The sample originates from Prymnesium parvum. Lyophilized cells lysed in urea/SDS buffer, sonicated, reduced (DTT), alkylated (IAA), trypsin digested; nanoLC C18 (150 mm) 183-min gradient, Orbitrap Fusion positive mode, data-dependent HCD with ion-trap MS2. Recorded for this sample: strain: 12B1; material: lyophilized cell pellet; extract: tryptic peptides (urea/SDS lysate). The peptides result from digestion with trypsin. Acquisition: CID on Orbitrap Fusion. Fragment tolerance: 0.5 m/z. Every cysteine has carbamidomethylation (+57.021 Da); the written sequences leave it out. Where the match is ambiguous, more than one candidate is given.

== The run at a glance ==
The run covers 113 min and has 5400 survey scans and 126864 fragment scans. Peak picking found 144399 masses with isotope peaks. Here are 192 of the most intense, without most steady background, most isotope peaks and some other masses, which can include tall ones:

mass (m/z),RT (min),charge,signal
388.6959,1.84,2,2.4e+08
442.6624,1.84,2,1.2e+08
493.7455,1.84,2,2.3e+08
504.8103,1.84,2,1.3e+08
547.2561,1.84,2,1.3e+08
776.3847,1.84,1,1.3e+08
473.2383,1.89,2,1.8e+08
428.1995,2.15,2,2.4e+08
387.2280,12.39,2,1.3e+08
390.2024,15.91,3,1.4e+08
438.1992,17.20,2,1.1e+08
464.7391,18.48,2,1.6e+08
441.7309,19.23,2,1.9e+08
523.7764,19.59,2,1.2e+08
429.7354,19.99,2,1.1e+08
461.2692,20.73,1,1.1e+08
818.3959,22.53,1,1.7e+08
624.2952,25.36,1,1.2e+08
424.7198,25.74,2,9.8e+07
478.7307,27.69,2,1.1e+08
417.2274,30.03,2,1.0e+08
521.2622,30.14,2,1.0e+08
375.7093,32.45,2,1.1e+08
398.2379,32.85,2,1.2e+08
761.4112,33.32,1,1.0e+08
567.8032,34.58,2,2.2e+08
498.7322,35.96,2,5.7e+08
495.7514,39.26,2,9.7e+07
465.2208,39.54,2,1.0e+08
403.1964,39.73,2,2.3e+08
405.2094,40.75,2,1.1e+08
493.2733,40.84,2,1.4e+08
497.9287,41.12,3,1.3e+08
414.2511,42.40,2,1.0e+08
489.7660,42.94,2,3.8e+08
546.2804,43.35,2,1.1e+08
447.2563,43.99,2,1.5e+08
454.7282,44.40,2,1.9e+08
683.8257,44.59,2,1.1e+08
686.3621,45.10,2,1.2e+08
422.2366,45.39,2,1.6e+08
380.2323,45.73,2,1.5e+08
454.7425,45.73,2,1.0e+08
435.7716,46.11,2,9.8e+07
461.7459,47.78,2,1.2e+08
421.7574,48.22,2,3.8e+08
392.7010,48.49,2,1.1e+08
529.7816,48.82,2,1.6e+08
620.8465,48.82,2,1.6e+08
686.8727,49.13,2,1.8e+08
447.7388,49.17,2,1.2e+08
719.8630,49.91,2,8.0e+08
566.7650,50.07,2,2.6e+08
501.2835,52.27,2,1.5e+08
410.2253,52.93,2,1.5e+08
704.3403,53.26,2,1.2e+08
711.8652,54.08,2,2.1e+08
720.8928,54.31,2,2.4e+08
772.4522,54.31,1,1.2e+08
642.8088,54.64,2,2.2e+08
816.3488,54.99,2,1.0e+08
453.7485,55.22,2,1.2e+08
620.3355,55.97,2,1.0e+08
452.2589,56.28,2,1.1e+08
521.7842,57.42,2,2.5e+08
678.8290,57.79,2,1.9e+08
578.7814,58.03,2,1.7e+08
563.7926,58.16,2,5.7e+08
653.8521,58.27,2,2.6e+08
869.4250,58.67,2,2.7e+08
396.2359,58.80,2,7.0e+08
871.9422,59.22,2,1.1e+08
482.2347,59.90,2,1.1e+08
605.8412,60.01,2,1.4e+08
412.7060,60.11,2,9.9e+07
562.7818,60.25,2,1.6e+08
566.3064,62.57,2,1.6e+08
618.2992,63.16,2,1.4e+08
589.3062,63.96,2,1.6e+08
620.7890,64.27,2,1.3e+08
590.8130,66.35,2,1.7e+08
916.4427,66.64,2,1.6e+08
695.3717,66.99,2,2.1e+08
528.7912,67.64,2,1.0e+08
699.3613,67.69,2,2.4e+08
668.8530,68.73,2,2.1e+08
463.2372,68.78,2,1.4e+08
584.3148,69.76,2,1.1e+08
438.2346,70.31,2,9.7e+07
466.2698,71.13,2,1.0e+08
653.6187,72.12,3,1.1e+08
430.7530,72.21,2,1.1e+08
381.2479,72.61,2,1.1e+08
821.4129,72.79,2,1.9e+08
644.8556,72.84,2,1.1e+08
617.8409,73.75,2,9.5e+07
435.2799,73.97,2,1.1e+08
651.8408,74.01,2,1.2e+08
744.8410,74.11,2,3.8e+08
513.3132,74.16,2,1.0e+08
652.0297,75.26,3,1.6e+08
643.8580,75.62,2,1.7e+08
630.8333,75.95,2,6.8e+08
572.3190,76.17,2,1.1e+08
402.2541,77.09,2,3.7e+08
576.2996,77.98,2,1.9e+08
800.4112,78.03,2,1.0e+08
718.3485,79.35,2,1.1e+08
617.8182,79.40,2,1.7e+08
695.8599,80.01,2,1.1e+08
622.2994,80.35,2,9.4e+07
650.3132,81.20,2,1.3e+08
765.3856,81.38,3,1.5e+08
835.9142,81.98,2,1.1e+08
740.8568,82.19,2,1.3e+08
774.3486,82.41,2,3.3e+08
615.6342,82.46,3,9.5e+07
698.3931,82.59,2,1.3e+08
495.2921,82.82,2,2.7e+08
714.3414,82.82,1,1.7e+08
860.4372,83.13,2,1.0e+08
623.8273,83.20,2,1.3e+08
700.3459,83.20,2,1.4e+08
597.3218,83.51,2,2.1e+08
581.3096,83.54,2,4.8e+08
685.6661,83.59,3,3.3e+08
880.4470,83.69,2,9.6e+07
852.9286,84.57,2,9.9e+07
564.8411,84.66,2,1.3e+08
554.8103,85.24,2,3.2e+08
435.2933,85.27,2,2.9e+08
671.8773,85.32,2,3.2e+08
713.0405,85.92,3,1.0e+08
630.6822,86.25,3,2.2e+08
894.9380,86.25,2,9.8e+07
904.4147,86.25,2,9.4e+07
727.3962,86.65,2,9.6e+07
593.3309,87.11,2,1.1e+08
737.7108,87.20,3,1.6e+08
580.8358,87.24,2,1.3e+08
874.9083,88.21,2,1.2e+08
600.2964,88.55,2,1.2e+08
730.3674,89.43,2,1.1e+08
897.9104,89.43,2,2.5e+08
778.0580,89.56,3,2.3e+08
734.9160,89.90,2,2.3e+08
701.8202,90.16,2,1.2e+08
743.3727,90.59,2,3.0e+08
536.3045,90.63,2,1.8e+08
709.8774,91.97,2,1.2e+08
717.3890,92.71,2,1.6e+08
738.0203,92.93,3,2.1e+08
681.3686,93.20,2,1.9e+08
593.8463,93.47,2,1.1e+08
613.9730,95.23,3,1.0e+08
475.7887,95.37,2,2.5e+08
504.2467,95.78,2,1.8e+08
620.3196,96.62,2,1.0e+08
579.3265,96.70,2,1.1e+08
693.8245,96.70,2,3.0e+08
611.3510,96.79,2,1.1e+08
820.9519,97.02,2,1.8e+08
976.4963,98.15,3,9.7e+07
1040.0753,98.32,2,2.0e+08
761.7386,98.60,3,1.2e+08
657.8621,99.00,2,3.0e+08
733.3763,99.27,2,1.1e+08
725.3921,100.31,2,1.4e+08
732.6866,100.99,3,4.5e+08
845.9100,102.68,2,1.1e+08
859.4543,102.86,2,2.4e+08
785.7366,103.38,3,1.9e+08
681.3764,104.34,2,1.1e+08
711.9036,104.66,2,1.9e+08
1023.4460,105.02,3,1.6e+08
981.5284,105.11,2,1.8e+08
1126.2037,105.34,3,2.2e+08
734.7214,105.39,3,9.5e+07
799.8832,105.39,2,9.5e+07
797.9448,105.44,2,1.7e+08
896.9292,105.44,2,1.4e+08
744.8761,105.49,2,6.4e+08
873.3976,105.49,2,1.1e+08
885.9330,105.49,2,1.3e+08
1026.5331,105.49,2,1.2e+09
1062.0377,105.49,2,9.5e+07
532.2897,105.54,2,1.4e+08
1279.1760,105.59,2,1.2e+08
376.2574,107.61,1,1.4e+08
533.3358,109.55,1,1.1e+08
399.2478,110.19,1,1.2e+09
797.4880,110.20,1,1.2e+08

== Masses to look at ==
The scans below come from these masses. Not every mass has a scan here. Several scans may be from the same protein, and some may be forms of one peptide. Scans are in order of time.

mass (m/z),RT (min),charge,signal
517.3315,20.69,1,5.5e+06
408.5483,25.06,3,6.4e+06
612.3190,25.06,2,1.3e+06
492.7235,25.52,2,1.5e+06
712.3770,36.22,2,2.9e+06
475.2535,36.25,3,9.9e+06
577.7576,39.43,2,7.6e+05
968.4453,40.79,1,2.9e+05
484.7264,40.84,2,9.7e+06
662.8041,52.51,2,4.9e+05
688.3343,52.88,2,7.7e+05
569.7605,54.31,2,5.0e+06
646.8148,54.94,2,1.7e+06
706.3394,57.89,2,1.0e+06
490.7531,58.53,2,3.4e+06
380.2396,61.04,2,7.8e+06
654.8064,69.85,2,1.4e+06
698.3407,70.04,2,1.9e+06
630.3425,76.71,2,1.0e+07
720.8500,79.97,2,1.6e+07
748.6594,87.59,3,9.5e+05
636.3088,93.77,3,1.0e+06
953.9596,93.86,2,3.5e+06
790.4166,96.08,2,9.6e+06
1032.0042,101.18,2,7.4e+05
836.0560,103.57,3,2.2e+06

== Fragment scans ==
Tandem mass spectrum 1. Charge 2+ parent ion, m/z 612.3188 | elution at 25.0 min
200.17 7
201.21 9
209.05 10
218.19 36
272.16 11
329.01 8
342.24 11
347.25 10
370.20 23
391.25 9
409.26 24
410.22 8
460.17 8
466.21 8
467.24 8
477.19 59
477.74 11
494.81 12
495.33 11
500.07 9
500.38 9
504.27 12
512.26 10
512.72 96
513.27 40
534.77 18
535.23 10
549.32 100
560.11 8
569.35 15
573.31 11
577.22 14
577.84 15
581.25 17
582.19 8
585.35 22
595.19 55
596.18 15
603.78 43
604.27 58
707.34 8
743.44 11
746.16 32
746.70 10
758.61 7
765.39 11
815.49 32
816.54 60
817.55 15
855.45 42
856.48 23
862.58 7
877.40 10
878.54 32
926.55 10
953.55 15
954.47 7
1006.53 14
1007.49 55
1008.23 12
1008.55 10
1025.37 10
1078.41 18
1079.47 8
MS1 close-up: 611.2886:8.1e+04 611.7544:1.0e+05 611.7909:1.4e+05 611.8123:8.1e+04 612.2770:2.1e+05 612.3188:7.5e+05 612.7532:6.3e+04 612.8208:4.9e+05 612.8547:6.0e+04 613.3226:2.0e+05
Possible identities:
- AEAHGNAILEAK | very high, 99%
Peak annotations:
ion	m/z
y10++	512.72
y9++	477.19
parent-NH3++	604.27
parent-H2O++	603.78
y2	218.19
y8	815.49
b4	409.26
b10	1006.53
b3	272.16
y5	573.31
y3	347.25
b9	877.40
b2	201.21
b4-H2O	391.25
b5	466.21
y4	460.17
b4 13C	410.22
y2-H2O	200.17
y7	758.61

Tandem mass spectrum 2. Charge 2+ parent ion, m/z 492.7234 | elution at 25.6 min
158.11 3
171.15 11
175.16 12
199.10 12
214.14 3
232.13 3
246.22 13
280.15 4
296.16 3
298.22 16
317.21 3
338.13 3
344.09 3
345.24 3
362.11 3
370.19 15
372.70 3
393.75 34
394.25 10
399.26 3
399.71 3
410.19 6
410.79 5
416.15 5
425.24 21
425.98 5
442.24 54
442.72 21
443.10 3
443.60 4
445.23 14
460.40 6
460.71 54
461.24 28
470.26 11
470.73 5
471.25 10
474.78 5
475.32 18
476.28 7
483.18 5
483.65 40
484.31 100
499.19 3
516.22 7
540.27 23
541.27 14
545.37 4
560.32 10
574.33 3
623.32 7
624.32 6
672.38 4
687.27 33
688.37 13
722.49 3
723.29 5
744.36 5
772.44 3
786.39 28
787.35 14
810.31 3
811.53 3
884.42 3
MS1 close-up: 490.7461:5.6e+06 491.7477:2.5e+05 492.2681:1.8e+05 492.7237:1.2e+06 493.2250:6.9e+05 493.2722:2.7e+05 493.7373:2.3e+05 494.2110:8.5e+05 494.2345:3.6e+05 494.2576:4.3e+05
Possible identities:
- TPVM(ox)DSYR | very high, 99%
Peak annotations:
ion	m/z
y7++	442.24
parent-H2O++	483.65
y6++	393.75
y5	687.27
y6	786.39
y4	540.27
y3	425.24
b3	298.22
y6 13C	787.35
b4	445.23
y5 13C	688.37
b2	199.10
y1	175.16
a2	171.15
b5	560.32
b3-H2O	280.15
y1-NH3	158.11
b7	810.31
y2	338.13

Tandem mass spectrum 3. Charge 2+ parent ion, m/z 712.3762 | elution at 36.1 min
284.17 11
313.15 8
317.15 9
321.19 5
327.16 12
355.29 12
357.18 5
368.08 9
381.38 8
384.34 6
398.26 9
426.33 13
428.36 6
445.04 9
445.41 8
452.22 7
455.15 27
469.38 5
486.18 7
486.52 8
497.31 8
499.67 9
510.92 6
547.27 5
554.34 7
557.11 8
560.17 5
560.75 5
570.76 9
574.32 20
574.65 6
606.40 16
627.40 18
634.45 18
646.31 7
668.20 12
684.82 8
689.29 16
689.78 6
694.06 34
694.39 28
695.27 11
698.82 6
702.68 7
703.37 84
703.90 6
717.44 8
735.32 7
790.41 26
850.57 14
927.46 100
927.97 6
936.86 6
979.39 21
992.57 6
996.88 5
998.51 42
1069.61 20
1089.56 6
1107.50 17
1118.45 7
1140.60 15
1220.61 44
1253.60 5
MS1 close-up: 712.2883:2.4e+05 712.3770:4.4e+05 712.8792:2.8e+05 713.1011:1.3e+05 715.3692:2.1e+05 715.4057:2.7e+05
Possible identities:
- AVIAAAHTDEQIGK | very high, 99%
Peak annotations:
ion	m/z
y8	927.46
parent-H2O++	703.37
b12	1220.61
y9	998.51
y7	790.41
b10	979.39
y5	574.32
y10	1069.61
b7	634.45
y12++	627.40
b11	1107.50
a7	606.40
y6	689.29
y11	1140.60
b9	850.57
b5	426.33
b4	355.29
a4	327.16
b3	284.17
a5	398.26
y3	317.15
y11++	570.76
y9++	499.67
b6	497.31
b8-H2O	717.44
y4	445.41
b8	735.32
b11++	554.34
y4-NH3	428.36
b11-H2O	1089.56
y12	1253.60
a6	469.38

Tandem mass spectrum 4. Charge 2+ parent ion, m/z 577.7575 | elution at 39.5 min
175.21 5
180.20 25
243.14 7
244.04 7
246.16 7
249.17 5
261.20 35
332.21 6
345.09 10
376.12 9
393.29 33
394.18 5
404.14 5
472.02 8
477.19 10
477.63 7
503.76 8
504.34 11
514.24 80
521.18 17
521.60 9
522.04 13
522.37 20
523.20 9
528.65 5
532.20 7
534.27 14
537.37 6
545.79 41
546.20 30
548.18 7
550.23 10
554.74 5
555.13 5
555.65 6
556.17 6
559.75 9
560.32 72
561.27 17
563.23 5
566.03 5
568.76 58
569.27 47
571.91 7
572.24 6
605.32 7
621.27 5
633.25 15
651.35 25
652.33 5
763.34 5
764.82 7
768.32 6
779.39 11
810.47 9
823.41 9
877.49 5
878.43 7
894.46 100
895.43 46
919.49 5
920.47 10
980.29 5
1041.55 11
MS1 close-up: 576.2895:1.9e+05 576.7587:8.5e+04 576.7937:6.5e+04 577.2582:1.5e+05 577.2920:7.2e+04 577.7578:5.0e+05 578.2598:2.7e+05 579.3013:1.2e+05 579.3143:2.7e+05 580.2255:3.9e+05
Possible identities:
- IM(ox)DQEEFAR | very high, 99%
Peak annotations:
ion	m/z
y7	894.46
parent-H2O++	568.76
y7 13C	895.43
b2	261.20
y3	393.29
y5	651.35
y4	522.37
b5	633.25
y8	1041.55
b4 or y4-H2O	504.34
y6	779.39
y4 13C	523.20
b3	376.12
y8++	521.60
y2	246.16
a5	605.32
b2-H2O	243.14
y1	175.21
y5 13C	652.33
y7-NH3	877.49
y3 13C	394.18

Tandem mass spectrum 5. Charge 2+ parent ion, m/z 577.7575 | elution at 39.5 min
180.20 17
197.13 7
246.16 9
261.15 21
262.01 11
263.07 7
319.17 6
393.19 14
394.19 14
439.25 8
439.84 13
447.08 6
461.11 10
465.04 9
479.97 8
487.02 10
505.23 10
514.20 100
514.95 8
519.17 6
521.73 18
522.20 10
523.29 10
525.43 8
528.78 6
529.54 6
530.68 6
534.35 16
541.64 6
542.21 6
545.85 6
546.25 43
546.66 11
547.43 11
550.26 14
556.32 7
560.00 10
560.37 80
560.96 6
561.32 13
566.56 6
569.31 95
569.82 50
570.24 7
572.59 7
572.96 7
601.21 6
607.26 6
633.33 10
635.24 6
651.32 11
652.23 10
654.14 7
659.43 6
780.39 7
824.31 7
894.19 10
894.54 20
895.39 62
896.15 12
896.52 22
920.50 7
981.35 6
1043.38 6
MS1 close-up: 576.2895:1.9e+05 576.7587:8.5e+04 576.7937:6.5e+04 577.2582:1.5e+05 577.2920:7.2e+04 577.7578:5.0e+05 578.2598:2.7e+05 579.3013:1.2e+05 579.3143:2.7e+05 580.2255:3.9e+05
Same precursor as scan 4 and at about the same time. The peaks in common include scan 4's b2, y2, y3, y4, y5 and y7.
Possible identities:
- IM(ox)DQEEFAR | very high, 99%
Peak annotations:
ion	m/z
b2	261.15
y7	894.54
y3	393.19
y5	651.32
b5 or y5-H2O	633.33
y4-NH3	505.23
y4	522.20
y2	246.16

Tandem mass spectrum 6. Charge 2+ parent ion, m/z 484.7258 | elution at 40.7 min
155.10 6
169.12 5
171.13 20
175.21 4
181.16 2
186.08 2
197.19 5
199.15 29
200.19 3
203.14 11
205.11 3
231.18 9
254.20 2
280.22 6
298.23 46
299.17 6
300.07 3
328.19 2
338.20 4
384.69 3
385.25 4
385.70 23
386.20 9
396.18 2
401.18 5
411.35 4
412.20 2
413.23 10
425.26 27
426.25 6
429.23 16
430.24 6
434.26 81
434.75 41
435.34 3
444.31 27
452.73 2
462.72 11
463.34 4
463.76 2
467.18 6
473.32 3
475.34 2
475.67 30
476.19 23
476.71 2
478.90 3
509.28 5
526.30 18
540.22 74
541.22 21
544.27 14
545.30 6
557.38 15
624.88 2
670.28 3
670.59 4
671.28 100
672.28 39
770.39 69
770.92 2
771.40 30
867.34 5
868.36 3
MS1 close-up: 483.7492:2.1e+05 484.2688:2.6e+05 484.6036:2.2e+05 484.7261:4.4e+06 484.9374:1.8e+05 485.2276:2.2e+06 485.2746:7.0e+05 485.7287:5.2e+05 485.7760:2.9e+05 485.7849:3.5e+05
Against scan 2, this peptide measures about 16.00 Da lighter. Shared peaks include that scan's b2, b3, y1, y2, y3 and y4. Moved by the same mass, divided by the ion's charge: scan 2's b4 to 429.23, b5 to 544.27, y5 to 671.28, y6 to 770.39, y6++ to 385.70.
Possible identities:
- TPVMDSYR | very high, 99%
Peak annotations:
ion	m/z
y5	671.28
y7++	434.26
y4	540.22
y6	770.39
b3	298.23
y5 13C	672.28
parent-H2O++	475.67
b2	199.15
y3	425.26
y6++	385.70
y4 13C	541.22
a2	171.13
b5-H2O	526.30
b4	429.23
b5	544.27
b3-H2O	280.22
b5 13C	545.30
b4 13C	430.24
y3 13C	426.25
y7	867.34
y1	175.21
y2	338.20
y7 13C	868.36
b2-H2O	181.16

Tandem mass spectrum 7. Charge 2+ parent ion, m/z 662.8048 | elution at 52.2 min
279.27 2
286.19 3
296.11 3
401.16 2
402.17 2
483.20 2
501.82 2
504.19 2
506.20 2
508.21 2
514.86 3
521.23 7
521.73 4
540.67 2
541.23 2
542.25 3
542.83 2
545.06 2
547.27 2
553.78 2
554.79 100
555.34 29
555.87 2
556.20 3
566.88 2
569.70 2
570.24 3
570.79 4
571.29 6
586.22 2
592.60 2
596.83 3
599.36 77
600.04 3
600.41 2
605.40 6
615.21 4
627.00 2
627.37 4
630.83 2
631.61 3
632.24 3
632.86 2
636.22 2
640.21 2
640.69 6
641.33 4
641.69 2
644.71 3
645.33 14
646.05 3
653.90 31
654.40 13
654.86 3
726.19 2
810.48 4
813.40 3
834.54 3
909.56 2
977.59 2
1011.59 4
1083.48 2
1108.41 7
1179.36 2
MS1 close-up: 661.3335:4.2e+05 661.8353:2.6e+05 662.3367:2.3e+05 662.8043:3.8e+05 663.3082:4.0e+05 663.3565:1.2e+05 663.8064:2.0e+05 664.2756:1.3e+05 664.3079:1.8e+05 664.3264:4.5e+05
Possible identities:
- DTPPTSGVEFM(ox)K | high, 95%
Peak annotations:
ion	m/z
y10++	554.79
b6	599.36
parent-H2O++	653.90
a6	571.29
y11++	605.40
y9	1011.59
y4	570.24
a3	286.19
b3-H2O	296.11
y7	813.40

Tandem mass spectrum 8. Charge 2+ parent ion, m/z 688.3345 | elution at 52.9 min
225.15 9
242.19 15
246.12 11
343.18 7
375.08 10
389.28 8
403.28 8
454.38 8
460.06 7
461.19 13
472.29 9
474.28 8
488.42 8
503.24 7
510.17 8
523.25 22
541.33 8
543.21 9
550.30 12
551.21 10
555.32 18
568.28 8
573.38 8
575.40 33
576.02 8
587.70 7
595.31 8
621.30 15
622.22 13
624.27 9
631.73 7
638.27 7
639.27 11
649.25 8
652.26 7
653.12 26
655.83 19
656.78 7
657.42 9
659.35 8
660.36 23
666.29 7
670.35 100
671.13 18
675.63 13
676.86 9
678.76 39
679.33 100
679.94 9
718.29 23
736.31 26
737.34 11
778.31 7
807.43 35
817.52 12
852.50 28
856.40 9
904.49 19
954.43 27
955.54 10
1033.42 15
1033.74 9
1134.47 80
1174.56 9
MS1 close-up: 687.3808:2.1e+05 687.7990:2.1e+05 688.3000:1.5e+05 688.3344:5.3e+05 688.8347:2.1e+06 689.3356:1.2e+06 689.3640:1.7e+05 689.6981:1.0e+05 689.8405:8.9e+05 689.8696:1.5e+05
Possible identities:
- IQTESVDDEIAR | very high, 99%
Peak annotations:
ion	m/z
parent-H2O++	679.33
y10	1134.47
y6	718.29
y8	904.49
y9	1033.42
b2	242.19
y7	817.52
y2	246.12
b2-NH3	225.15
b4	472.29
y4	488.42
b4-H2O	454.38
b5-H2O	541.33
b3	343.18
y11++	631.73

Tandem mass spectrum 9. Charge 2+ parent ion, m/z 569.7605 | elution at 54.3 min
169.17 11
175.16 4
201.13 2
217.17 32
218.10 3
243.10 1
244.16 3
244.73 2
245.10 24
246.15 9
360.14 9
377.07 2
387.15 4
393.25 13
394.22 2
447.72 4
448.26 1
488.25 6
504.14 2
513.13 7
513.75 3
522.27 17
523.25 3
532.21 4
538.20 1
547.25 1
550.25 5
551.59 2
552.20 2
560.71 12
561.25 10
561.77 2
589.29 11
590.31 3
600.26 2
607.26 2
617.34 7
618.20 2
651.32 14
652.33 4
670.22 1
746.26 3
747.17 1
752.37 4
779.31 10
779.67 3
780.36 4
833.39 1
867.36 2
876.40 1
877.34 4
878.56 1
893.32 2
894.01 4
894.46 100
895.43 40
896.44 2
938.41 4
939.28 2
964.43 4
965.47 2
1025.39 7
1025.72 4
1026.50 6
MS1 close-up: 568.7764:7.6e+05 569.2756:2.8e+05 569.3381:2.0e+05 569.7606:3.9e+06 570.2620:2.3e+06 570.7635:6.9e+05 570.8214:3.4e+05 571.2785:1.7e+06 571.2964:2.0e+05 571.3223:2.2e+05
Compared with scan 4, this peptide measures about 15.99 Da lighter. The peaks in common include scan 4's y1, y2, y3, y4, y5, y6 and y7. Shifted by that mass: scan 4's b2 to 245.10, b3 to 360.14, b5 to 617.34, y8 to 1025.39.
Possible identities:
- IMDQEEFAR | very high, 99%
Peak annotations:
ion	m/z
y7	894.46
y7 13C	895.43
a2	217.17
b2	245.10
y4	522.27
y5	651.32
y3	393.25
parent-H2O++	560.71
a5	589.29
y6	779.31
b3	360.14
y2	246.15
b5	617.34
y8	1025.39
b4	488.25
b8	964.43
y5 13C	652.33
y1	175.16
y7++	447.72
y7-NH3	877.34
b6	746.26
y4 13C	523.25
b5 13C	618.20
b7	893.32
y3 13C	394.22
b8 13C	965.47
b6 13C	747.17

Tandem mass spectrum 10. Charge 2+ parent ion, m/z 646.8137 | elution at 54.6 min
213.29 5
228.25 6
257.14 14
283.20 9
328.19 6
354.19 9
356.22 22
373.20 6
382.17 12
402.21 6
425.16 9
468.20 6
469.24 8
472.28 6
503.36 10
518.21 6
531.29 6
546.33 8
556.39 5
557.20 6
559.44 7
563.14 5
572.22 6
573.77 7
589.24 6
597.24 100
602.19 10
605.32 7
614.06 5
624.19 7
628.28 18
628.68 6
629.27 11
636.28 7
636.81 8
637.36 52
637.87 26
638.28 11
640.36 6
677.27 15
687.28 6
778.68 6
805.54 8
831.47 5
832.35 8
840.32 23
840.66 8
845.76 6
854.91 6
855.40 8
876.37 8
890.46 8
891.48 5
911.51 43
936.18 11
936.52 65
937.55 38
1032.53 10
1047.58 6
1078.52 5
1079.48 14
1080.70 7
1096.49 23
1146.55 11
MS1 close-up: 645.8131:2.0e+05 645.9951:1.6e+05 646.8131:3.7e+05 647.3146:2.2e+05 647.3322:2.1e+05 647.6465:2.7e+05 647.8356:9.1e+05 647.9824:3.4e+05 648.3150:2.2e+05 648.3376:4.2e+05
Possible identities:
- VPGQAYMENGVK | very high, 99%
Peak annotations:
ion	m/z
y11++	597.24
parent-H2O++	637.36
y8	911.51
y10	1096.49
y7	840.32
y6	677.27
y10-NH3	1079.48
b4	382.17
b11	1146.55
a5	425.16
a4	354.19
y5	546.33
b8	876.37
b10	1047.58
y10-H2O	1078.52

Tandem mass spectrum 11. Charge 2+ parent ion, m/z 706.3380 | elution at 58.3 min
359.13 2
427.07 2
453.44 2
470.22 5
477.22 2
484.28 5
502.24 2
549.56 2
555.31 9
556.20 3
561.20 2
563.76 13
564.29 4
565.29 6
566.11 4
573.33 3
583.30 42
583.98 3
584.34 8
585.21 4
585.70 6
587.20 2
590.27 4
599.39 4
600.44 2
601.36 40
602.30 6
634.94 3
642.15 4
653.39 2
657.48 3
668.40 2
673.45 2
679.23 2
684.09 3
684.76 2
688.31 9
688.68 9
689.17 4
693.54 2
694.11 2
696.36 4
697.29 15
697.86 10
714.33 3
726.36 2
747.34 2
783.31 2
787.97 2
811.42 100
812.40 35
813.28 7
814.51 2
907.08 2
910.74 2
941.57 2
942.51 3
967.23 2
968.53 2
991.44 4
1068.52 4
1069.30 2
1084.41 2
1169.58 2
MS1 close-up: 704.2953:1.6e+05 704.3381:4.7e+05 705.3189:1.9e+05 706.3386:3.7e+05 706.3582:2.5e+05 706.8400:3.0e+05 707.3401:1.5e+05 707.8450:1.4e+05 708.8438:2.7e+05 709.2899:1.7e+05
Possible identities:
- ELTTGVPGYEM(ox)AK | very high, 99%
Peak annotations:
ion	m/z
y7	811.42
b6-H2O	583.30
b6	601.36
y7 13C	812.40
b6 13C	602.30
y6-H2O	696.36
y10	1068.52
a6	573.33
y5	657.48
y6	714.33
b5	502.24

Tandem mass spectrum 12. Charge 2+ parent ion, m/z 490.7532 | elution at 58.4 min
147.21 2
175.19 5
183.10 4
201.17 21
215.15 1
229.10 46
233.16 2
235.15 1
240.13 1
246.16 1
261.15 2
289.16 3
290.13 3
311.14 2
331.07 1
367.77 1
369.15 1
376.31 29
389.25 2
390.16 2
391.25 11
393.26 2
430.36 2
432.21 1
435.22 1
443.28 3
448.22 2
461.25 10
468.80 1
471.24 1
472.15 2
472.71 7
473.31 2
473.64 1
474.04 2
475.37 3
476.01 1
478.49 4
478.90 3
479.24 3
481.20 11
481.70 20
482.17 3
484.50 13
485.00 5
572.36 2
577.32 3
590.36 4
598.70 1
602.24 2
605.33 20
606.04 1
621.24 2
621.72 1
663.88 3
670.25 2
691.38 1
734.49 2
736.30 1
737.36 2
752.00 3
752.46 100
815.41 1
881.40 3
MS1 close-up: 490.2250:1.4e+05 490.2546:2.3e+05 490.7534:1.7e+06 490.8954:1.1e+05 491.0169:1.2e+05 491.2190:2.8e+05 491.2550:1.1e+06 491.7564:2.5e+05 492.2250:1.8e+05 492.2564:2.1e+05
Possible identities:
- VEFLTTDR | very high, 99%
Peak annotations:
ion	m/z
y6	752.46
b2	229.10
b3	376.31
a2	201.17
y5	605.33
parent-H2O++	481.70
y3	391.25
a4	461.25
y1	175.19
b5	590.36
y2	290.13
y7	881.40
b5-H2O	572.36
y6-H2O	734.49

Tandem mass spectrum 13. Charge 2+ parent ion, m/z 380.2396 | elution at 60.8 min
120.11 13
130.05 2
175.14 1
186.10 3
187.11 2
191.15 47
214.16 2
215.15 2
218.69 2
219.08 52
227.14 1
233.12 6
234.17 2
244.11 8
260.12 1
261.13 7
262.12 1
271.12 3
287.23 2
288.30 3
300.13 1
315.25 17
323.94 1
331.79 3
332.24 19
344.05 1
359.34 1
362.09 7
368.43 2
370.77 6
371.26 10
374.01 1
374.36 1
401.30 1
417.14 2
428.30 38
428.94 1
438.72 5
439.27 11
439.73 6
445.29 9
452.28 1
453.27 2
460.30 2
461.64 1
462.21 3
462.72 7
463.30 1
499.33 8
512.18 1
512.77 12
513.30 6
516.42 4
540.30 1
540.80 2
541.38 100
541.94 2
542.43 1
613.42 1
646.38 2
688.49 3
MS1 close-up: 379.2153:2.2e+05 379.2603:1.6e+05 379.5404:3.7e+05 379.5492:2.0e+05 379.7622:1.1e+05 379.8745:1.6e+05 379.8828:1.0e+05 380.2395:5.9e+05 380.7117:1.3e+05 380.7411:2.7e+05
Possible identities:
- AFILAPK | very high, 99%
Peak annotations:
ion	m/z
y5	541.38
b2	219.08
a2	191.15
y4	428.30
b3	332.24
y3	315.25
imm(F)	120.11
parent-H2O++	371.26
b4	445.29
y2	244.11
b5	516.42
y6	688.49

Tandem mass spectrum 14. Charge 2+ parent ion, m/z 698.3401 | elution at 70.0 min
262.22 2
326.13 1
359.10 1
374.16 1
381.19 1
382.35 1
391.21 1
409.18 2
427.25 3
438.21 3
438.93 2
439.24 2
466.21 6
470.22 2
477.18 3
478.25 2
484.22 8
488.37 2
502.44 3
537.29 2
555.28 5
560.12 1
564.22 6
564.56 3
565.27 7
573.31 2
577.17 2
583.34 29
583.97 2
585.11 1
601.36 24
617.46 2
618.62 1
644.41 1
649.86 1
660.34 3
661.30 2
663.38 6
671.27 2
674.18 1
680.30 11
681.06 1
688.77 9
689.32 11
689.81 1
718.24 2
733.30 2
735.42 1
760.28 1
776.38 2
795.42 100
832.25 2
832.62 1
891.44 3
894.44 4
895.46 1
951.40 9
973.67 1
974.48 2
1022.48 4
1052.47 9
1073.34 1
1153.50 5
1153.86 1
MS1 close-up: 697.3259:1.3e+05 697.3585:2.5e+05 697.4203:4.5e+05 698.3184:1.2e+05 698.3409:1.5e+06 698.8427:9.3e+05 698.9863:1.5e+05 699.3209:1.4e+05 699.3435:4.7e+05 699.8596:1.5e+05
Relative to scan 11, this peptide measures about 16.00 Da lighter. The peaks in common include scan 11's b5 and b6. Moved by the same mass: that scan's y7 to 795.42, y10 to 1052.47.
Possible identities:
- ELTTGVPGYEMAK | very high, 99%
Peak annotations:
ion	m/z
y7	795.42
b6-H2O	583.34
b6	601.36
y6-H2O or b7-H2O	680.30
parent-H2O++	689.32
y9	951.40
y10	1052.47
b5-H2O	484.22
y11	1153.50
y8	894.44
b5	502.44
b4-H2O	427.25
y4	478.25
y8 13C	895.46

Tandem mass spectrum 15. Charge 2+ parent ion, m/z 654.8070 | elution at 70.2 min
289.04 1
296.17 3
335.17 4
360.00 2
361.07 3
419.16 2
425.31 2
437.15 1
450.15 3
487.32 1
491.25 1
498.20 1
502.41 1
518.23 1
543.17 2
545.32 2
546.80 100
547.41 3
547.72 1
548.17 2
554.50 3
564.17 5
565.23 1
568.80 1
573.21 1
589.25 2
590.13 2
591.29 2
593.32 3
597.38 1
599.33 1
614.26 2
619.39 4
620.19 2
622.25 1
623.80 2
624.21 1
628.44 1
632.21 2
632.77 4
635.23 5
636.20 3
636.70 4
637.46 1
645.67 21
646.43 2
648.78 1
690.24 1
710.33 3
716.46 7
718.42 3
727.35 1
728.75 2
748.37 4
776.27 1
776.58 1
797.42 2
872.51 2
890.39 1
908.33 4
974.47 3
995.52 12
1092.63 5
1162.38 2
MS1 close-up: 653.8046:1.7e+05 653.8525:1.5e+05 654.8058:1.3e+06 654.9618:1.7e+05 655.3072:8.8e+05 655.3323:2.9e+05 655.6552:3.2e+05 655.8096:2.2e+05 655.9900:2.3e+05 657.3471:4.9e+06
Relative to scan 7, the neutral mass is about 16.00 Da lighter. Moved by the same mass, divided by the ion's charge: that scan's y4 to 554.50, y9 to 995.52, y10++ to 546.80.
Possible identities:
- DTPPTSGVEFMK | very high, 99%
Peak annotations:
ion	m/z
y10++	546.80
parent-H2O++	645.67
y9	995.52
y5-H2O	635.23
y10	1092.63
y4	554.50
y5-H2O 13C	636.20
y6	710.33
b3-H2O	296.17

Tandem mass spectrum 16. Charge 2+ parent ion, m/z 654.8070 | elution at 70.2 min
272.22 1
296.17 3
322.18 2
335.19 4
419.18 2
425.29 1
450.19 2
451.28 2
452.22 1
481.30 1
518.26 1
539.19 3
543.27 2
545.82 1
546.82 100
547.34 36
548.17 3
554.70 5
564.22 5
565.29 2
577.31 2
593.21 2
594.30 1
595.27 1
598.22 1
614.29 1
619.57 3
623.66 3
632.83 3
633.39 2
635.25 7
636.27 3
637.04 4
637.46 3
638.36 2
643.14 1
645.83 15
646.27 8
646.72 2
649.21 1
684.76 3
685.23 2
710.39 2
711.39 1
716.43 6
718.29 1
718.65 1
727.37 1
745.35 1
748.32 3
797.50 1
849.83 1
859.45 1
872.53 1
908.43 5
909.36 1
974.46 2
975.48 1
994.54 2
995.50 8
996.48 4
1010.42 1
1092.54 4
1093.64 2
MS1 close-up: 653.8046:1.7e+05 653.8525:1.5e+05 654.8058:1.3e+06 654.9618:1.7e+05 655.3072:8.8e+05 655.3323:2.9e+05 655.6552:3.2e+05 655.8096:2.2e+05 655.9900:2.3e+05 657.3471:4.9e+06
Same precursor as scan 15 and at about the same time. Recurring here: scan 15's y6, y9, y10 and y10++.
Possible identities:
- DTPPTSGVEFMK | high, 95%
Peak annotations:
ion	m/z
y10++	546.82
parent-H2O++	645.83
y9	995.50
y5-H2O	635.25
y10	1092.54
y9 13C	996.48
b3-H2O	296.17
y6	710.39
y10 13C	1093.64

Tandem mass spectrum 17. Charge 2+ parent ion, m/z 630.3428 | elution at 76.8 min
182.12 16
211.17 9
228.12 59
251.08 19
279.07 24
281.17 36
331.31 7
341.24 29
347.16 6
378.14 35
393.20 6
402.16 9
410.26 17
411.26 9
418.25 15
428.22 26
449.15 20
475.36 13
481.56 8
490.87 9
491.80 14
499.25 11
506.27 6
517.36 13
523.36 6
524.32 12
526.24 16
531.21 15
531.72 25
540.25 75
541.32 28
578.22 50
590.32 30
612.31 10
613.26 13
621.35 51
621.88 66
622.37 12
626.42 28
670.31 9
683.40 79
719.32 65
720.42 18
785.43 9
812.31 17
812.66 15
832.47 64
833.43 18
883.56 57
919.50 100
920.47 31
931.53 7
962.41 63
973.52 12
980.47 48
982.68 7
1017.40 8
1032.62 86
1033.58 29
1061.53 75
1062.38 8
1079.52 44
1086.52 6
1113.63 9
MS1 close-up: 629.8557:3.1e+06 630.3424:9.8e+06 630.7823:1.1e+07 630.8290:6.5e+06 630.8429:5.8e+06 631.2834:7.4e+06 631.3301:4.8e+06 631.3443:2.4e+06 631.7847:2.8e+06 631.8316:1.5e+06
Possible identities:
- INLSLEDGSIAK | very high, 99%
Peak annotations:
ion	m/z
y9	919.50
y10	1032.62
y7	719.32
y8	832.47
b2	228.12
parent-H2O++	621.35
y9 13C	920.47
y6	590.32
y10 13C	1033.58
b3	341.24
b5	541.32
b4	428.22
y8 13C	833.43
y7 13C	720.42
b4-H2O	410.26
y4	418.25
y5	475.36
b5-NH3	524.32
b2-NH3	211.17
b6	670.31
b7	785.43
b11	1113.63
y3	331.31
b5-H2O	523.36

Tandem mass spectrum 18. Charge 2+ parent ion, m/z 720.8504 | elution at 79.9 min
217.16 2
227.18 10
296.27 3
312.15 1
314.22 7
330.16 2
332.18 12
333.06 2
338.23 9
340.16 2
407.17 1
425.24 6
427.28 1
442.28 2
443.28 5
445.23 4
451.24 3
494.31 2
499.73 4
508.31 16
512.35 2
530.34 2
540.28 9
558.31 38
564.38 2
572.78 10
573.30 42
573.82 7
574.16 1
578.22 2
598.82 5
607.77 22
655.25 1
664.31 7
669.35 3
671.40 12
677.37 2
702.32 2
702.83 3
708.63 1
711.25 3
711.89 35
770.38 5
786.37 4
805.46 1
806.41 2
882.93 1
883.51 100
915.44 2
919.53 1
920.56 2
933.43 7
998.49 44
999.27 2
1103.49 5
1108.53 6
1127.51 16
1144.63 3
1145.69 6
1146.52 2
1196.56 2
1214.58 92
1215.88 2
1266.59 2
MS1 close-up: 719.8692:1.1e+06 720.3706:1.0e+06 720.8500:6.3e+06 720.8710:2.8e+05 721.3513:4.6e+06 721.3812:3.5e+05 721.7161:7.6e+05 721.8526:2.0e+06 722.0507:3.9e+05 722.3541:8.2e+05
Possible identities:
- LLSEDPDYGLYR | very high, 99%
Peak annotations:
ion	m/z
y7	883.51
y10	1214.58
y8	998.49
b5	558.31
parent-H2O++	711.89
y10++	607.77
y4	508.31
y9	1127.51
y5	671.40
b2	227.18
y2	338.23
b5-H2O	540.28
b3	314.22
b8	933.43
y11++	664.31
b4-H2O	425.24
b10	1103.49
b4	443.28
y10-H2O++	598.82
b7	770.38
y8++	499.73
y6	786.37
y3	451.24
b3-H2O	296.27
b8-H2O	915.44
y7++	442.28
b11	1266.59

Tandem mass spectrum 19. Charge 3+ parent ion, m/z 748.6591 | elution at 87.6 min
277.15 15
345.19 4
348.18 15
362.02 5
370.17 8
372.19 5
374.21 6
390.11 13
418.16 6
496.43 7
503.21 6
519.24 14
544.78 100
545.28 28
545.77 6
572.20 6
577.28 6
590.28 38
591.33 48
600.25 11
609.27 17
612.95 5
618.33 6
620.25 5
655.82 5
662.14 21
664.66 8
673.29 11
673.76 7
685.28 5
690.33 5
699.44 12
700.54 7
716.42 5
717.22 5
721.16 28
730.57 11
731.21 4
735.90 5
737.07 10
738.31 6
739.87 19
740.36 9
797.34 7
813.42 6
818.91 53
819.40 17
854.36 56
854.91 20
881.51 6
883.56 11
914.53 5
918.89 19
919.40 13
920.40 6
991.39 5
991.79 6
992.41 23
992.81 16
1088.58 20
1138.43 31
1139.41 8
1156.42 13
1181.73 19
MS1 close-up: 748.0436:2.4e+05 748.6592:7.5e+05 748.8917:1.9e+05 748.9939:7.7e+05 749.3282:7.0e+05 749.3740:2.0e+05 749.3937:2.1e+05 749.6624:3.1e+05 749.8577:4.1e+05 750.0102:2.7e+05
Possible identities:
- EMFEAMCQEPPFETDVKR | very high, 99%
Peak annotations:
ion	m/z
y9++	544.78
y14++	854.36
y13++	818.91
b5-H2O	590.28
b9-H2O	1138.43
b6-H2O	721.16
y16++	992.41
y16+++	662.14
y9	1088.58
y15++	918.89
y10++	609.27
b4-H2O	519.24
b3-H2O	390.11
b9	1156.42
y5-H2O or y10-H2O++	600.25
y11++	673.29
b12-H2O++	740.36
y6++	374.21
y5	618.33
y8	991.39

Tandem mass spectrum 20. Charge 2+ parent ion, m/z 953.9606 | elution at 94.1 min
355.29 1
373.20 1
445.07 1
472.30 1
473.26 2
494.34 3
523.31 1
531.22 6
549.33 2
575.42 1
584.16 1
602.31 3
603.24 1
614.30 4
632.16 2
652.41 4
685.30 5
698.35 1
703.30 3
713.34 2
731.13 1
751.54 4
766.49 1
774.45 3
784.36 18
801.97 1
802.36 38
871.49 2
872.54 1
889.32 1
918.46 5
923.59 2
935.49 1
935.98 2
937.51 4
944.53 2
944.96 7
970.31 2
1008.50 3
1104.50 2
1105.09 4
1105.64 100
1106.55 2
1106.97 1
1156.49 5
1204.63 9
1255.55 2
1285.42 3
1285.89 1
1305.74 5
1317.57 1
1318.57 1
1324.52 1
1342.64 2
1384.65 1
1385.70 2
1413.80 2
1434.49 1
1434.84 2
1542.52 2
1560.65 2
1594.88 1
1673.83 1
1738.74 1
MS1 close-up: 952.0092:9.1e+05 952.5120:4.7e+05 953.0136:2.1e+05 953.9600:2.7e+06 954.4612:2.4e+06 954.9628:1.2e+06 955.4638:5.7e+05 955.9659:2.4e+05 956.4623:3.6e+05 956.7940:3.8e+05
Possible identities:
- APGSCETVPAGEVSAFLSK | very high, 99%
Peak annotations:
ion	m/z
y11	1105.64
b8	802.36
b8-H2O	784.36
y12	1204.63
parent-H2O++	944.96
y18++	918.46
y13	1305.74
b12	1156.49
b7-H2O	685.30
y6	652.41
y9	937.51
y7	751.54
b7	703.30
a8	774.45
y4	494.34
y10	1008.50
b6	602.31
b16	1560.65
b14	1342.64
b15	1413.80
y14	1434.84
b13	1255.55
y11 13C	1106.55
b6 13C	603.24
b17	1673.83

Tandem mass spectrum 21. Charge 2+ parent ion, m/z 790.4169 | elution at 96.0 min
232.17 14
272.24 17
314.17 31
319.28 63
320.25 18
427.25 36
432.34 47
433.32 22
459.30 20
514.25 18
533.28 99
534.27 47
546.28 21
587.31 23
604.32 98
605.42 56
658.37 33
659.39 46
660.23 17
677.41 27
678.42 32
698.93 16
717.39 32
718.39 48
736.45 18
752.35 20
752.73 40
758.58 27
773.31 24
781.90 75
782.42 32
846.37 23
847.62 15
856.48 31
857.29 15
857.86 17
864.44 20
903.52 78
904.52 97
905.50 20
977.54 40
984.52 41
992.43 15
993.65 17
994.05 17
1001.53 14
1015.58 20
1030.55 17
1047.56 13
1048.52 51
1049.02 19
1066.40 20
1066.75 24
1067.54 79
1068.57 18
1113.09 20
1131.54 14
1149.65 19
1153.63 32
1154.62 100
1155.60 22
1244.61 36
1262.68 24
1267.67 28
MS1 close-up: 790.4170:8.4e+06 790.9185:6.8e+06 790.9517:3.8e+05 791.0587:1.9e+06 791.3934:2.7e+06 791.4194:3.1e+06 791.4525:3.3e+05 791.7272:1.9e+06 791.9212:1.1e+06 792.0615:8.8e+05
Possible identities:
- LAELSYGEIATLSGR | very high, 99%
Peak annotations:
ion	m/z
y5	533.28
y6	604.32
y9	903.52
y3	319.28
y4	432.34
y5 13C	534.27
b6-H2O	659.39
b4	427.25
y11	1153.63
y7	717.39
b3	314.17
b6	677.41
y8 or b8-NH3	846.37
y6-NH3	587.31
b5	514.25
b6-H2O 13C	660.23
y2	232.17
b10	1047.56

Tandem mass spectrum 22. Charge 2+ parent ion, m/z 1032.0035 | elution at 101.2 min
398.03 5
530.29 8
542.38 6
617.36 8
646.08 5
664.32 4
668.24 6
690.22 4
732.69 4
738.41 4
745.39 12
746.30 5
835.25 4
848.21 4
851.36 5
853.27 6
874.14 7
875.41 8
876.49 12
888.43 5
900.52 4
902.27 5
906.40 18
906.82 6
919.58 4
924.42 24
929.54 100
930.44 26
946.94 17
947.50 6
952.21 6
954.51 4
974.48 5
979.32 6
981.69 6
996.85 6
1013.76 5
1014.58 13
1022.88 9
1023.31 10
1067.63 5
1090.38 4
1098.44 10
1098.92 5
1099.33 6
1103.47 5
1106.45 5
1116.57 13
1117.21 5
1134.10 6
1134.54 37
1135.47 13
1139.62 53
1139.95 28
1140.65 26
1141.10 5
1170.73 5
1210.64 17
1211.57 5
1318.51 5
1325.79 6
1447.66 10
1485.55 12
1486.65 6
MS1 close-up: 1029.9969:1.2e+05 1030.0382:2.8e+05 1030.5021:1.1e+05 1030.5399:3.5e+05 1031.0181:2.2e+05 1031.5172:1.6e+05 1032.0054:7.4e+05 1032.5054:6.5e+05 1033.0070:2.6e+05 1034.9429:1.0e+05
Possible identities:
- LFTTDCDAPLPSGASLLER | very high, 99%
Peak annotations:
ion	m/z
y9	929.54
y11	1139.62
b10	1134.54
y9 13C	930.44
b8	924.42
b8-H2O	906.40
y12	1210.64
b10-H2O	1116.57
b10 13C	1135.47
y14	1485.55
y7	745.39
parent-H2O++	1023.31
y4	530.29
y5	617.36
b7	853.27
y13	1325.79
y14 13C	1486.65
y12 13C	1211.57
b12	1318.51
a10	1106.45
y16++	851.36
y7 13C	746.30
b7-H2O	835.25
b6	738.41

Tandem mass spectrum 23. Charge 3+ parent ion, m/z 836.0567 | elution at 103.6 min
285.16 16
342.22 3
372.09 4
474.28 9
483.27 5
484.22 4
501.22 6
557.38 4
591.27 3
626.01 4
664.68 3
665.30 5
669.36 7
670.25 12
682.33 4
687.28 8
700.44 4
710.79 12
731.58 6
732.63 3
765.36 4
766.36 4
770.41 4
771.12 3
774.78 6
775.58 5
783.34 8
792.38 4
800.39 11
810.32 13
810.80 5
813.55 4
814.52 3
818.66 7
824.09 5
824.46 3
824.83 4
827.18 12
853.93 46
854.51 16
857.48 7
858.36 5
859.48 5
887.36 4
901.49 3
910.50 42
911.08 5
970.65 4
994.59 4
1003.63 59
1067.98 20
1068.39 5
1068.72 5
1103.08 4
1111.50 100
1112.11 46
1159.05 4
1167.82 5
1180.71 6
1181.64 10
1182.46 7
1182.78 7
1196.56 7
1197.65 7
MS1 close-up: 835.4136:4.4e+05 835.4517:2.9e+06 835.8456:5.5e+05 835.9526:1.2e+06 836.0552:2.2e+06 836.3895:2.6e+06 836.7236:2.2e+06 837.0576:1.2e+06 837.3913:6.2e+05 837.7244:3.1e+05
Possible identities:
- NGLSEWISAQGLTQFHCAETEK | very high, 99%
Peak annotations:
ion	m/z
y19++	1111.50
y17++	1003.63
y15++	853.93
y16++	910.50
y18++	1067.98
b3	285.16
y14++	810.32
b6-NH3 or b13-H2O++	670.25
y12++	710.79
b7	800.39
y12+++	474.28
b7-NH3	783.34
b6	687.28
y21++	1196.56
b21++	1180.71
b5	501.22
b5-H2O	483.27
y11++	682.33
b8	887.36
b4	372.09

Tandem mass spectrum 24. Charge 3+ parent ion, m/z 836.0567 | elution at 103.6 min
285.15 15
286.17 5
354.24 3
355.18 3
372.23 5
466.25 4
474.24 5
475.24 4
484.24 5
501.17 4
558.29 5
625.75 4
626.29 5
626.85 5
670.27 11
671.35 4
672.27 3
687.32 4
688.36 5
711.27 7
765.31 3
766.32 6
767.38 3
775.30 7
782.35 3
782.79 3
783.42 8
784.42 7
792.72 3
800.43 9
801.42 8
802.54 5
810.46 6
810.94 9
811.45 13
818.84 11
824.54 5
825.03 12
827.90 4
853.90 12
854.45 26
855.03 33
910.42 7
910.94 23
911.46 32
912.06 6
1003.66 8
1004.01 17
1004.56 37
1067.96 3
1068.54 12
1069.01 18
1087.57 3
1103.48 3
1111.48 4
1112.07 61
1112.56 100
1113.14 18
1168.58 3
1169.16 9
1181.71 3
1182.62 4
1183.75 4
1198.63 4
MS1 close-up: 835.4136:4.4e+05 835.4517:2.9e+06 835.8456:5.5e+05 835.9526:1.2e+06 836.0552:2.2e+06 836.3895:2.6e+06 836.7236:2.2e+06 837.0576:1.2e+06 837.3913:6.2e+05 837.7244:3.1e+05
The same precursor as scan 23 and at about the same time. Shared peaks include that scan's b5, b6, b7, y14++, y15++, y16++, y18++ and y19++.
Possible identities:
- NGLSEWISAQGLTQFHCAETEK | high, 90%
Peak annotations:
ion	m/z
b3	285.15
y15++	853.90
b6-NH3 or b13-H2O++	670.27
b7	800.43
b7-NH3	783.42
y16++	910.42
y14++	810.46
b5-NH3	484.24
b4	372.23
y19++	1111.48
b6	687.32
b5	501.17
b4-NH3	355.18
y18++	1067.96
b4-H2O	354.24
b7-H2O	782.35

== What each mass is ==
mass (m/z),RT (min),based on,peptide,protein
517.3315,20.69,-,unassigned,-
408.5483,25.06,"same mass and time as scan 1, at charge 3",AEAHGNAILEAK,"phosphoglycerate mutase (2,3-diphosphoglycerate-independent) (A0AB34KCV0)"
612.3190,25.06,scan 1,AEAHGNAILEAK,"phosphoglycerate mutase (2,3-diphosphoglycerate-independent) (A0AB34KCV0)"
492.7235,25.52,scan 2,TPVM(ox)DSYR,"phosphoglycerate mutase (2,3-diphosphoglycerate-independent) (A0AB34KCV0)"
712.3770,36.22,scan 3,AVIAAAHTDEQIGK,"phosphoglycerate mutase (2,3-diphosphoglycerate-independent) (A0AB34KCV0)"
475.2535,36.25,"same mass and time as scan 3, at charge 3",AVIAAAHTDEQIGK,"phosphoglycerate mutase (2,3-diphosphoglycerate-independent) (A0AB34KCV0)"
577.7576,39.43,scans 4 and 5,IM(ox)DQEEFAR,V-type proton ATPase subunit C (A0AB34ITP9)
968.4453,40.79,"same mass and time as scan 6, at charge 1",TPVMDSYR,"phosphoglycerate mutase (2,3-diphosphoglycerate-independent) (A0AB34KCV0)"
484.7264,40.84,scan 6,TPVMDSYR,"phosphoglycerate mutase (2,3-diphosphoglycerate-independent) (A0AB34KCV0)"
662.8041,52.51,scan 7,DTPPTSGVEFM(ox)K,"phosphoglycerate mutase (2,3-diphosphoglycerate-independent) (A0AB34KCV0)"
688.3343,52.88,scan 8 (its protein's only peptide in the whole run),IQTESVDDEIAR,Malate synthase (A0AB34IJ20) (rests on one peptide)
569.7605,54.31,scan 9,IMDQEEFAR,V-type proton ATPase subunit C (A0AB34ITP9)
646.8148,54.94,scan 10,VPGQAYMENGVK,Protochlorophyllide reductase (A0AB34KCA2)
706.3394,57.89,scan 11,ELTTGVPGYEM(ox)AK,Protochlorophyllide reductase (A0AB34KCA2)
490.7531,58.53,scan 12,VEFLTTDR,Protochlorophyllide reductase (A0AB34KCA2)
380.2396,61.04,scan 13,AFILAPK,V-type proton ATPase subunit C (A0AB34ITP9)
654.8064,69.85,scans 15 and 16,DTPPTSGVEFMK,"phosphoglycerate mutase (2,3-diphosphoglycerate-independent) (A0AB34KCV0)"
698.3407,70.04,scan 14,ELTTGVPGYEMAK,Protochlorophyllide reductase (A0AB34KCA2)
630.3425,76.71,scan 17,INLSLEDGSIAK,"phosphoglycerate mutase (2,3-diphosphoglycerate-independent) (A0AB34KCV0)"
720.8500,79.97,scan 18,LLSEDPDYGLYR,V-type proton ATPase subunit C (A0AB34ITP9)
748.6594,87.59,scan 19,EMFEAMCQEPPFETDVKR,"phosphoglycerate mutase (2,3-diphosphoglycerate-independent) (A0AB34KCV0)"
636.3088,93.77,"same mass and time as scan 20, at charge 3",APGSCETVPAGEVSAFLSK,"phosphoglycerate mutase (2,3-diphosphoglycerate-independent) (A0AB34KCV0)"
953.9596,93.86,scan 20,APGSCETVPAGEVSAFLSK,"phosphoglycerate mutase (2,3-diphosphoglycerate-independent) (A0AB34KCV0)"
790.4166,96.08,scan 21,LAELSYGEIATLSGR,"phosphoglycerate mutase (2,3-diphosphoglycerate-independent) (A0AB34KCV0)"
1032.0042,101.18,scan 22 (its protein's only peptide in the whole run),LFTTDCDAPLPSGASLLER,Uncharacterized protein (A0AB34J4P2) (rests on one peptide)
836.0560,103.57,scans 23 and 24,NGLSEWISAQGLTQFHCAETEK,"phosphoglycerate mutase (2,3-diphosphoglycerate-independent) (A0AB34KCV0)"

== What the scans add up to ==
- Scans 1, 2, 3, 6, 7, 15, 16, 17, 19, 20, 21, 23 and 24: 9 peptides of phosphoglycerate mutase (2,3-diphosphoglycerate-independent) (AB1Y20_001712, A0AB34KCV0). These scans cover residues 17-36, 82-93, 154-165, 171-185, 208-226, 266-283, 311-332 and 410-423 of its 509 residues.
- Scans 4, 5, 9, 13 and 18: 3 peptides of V-type proton ATPase subunit C (AB1Y20_008614, A0AB34ITP9). These scans cover residues 208-219, 259-267 and 318-324 of its 378 residues.
- Scans 10, 11, 12 and 14: 3 peptides of Protochlorophyllide reductase (AB1Y20_001813, A0AB34KCA2). These scans cover residues 219-231, 292-299 and 326-337 of its 340 residues.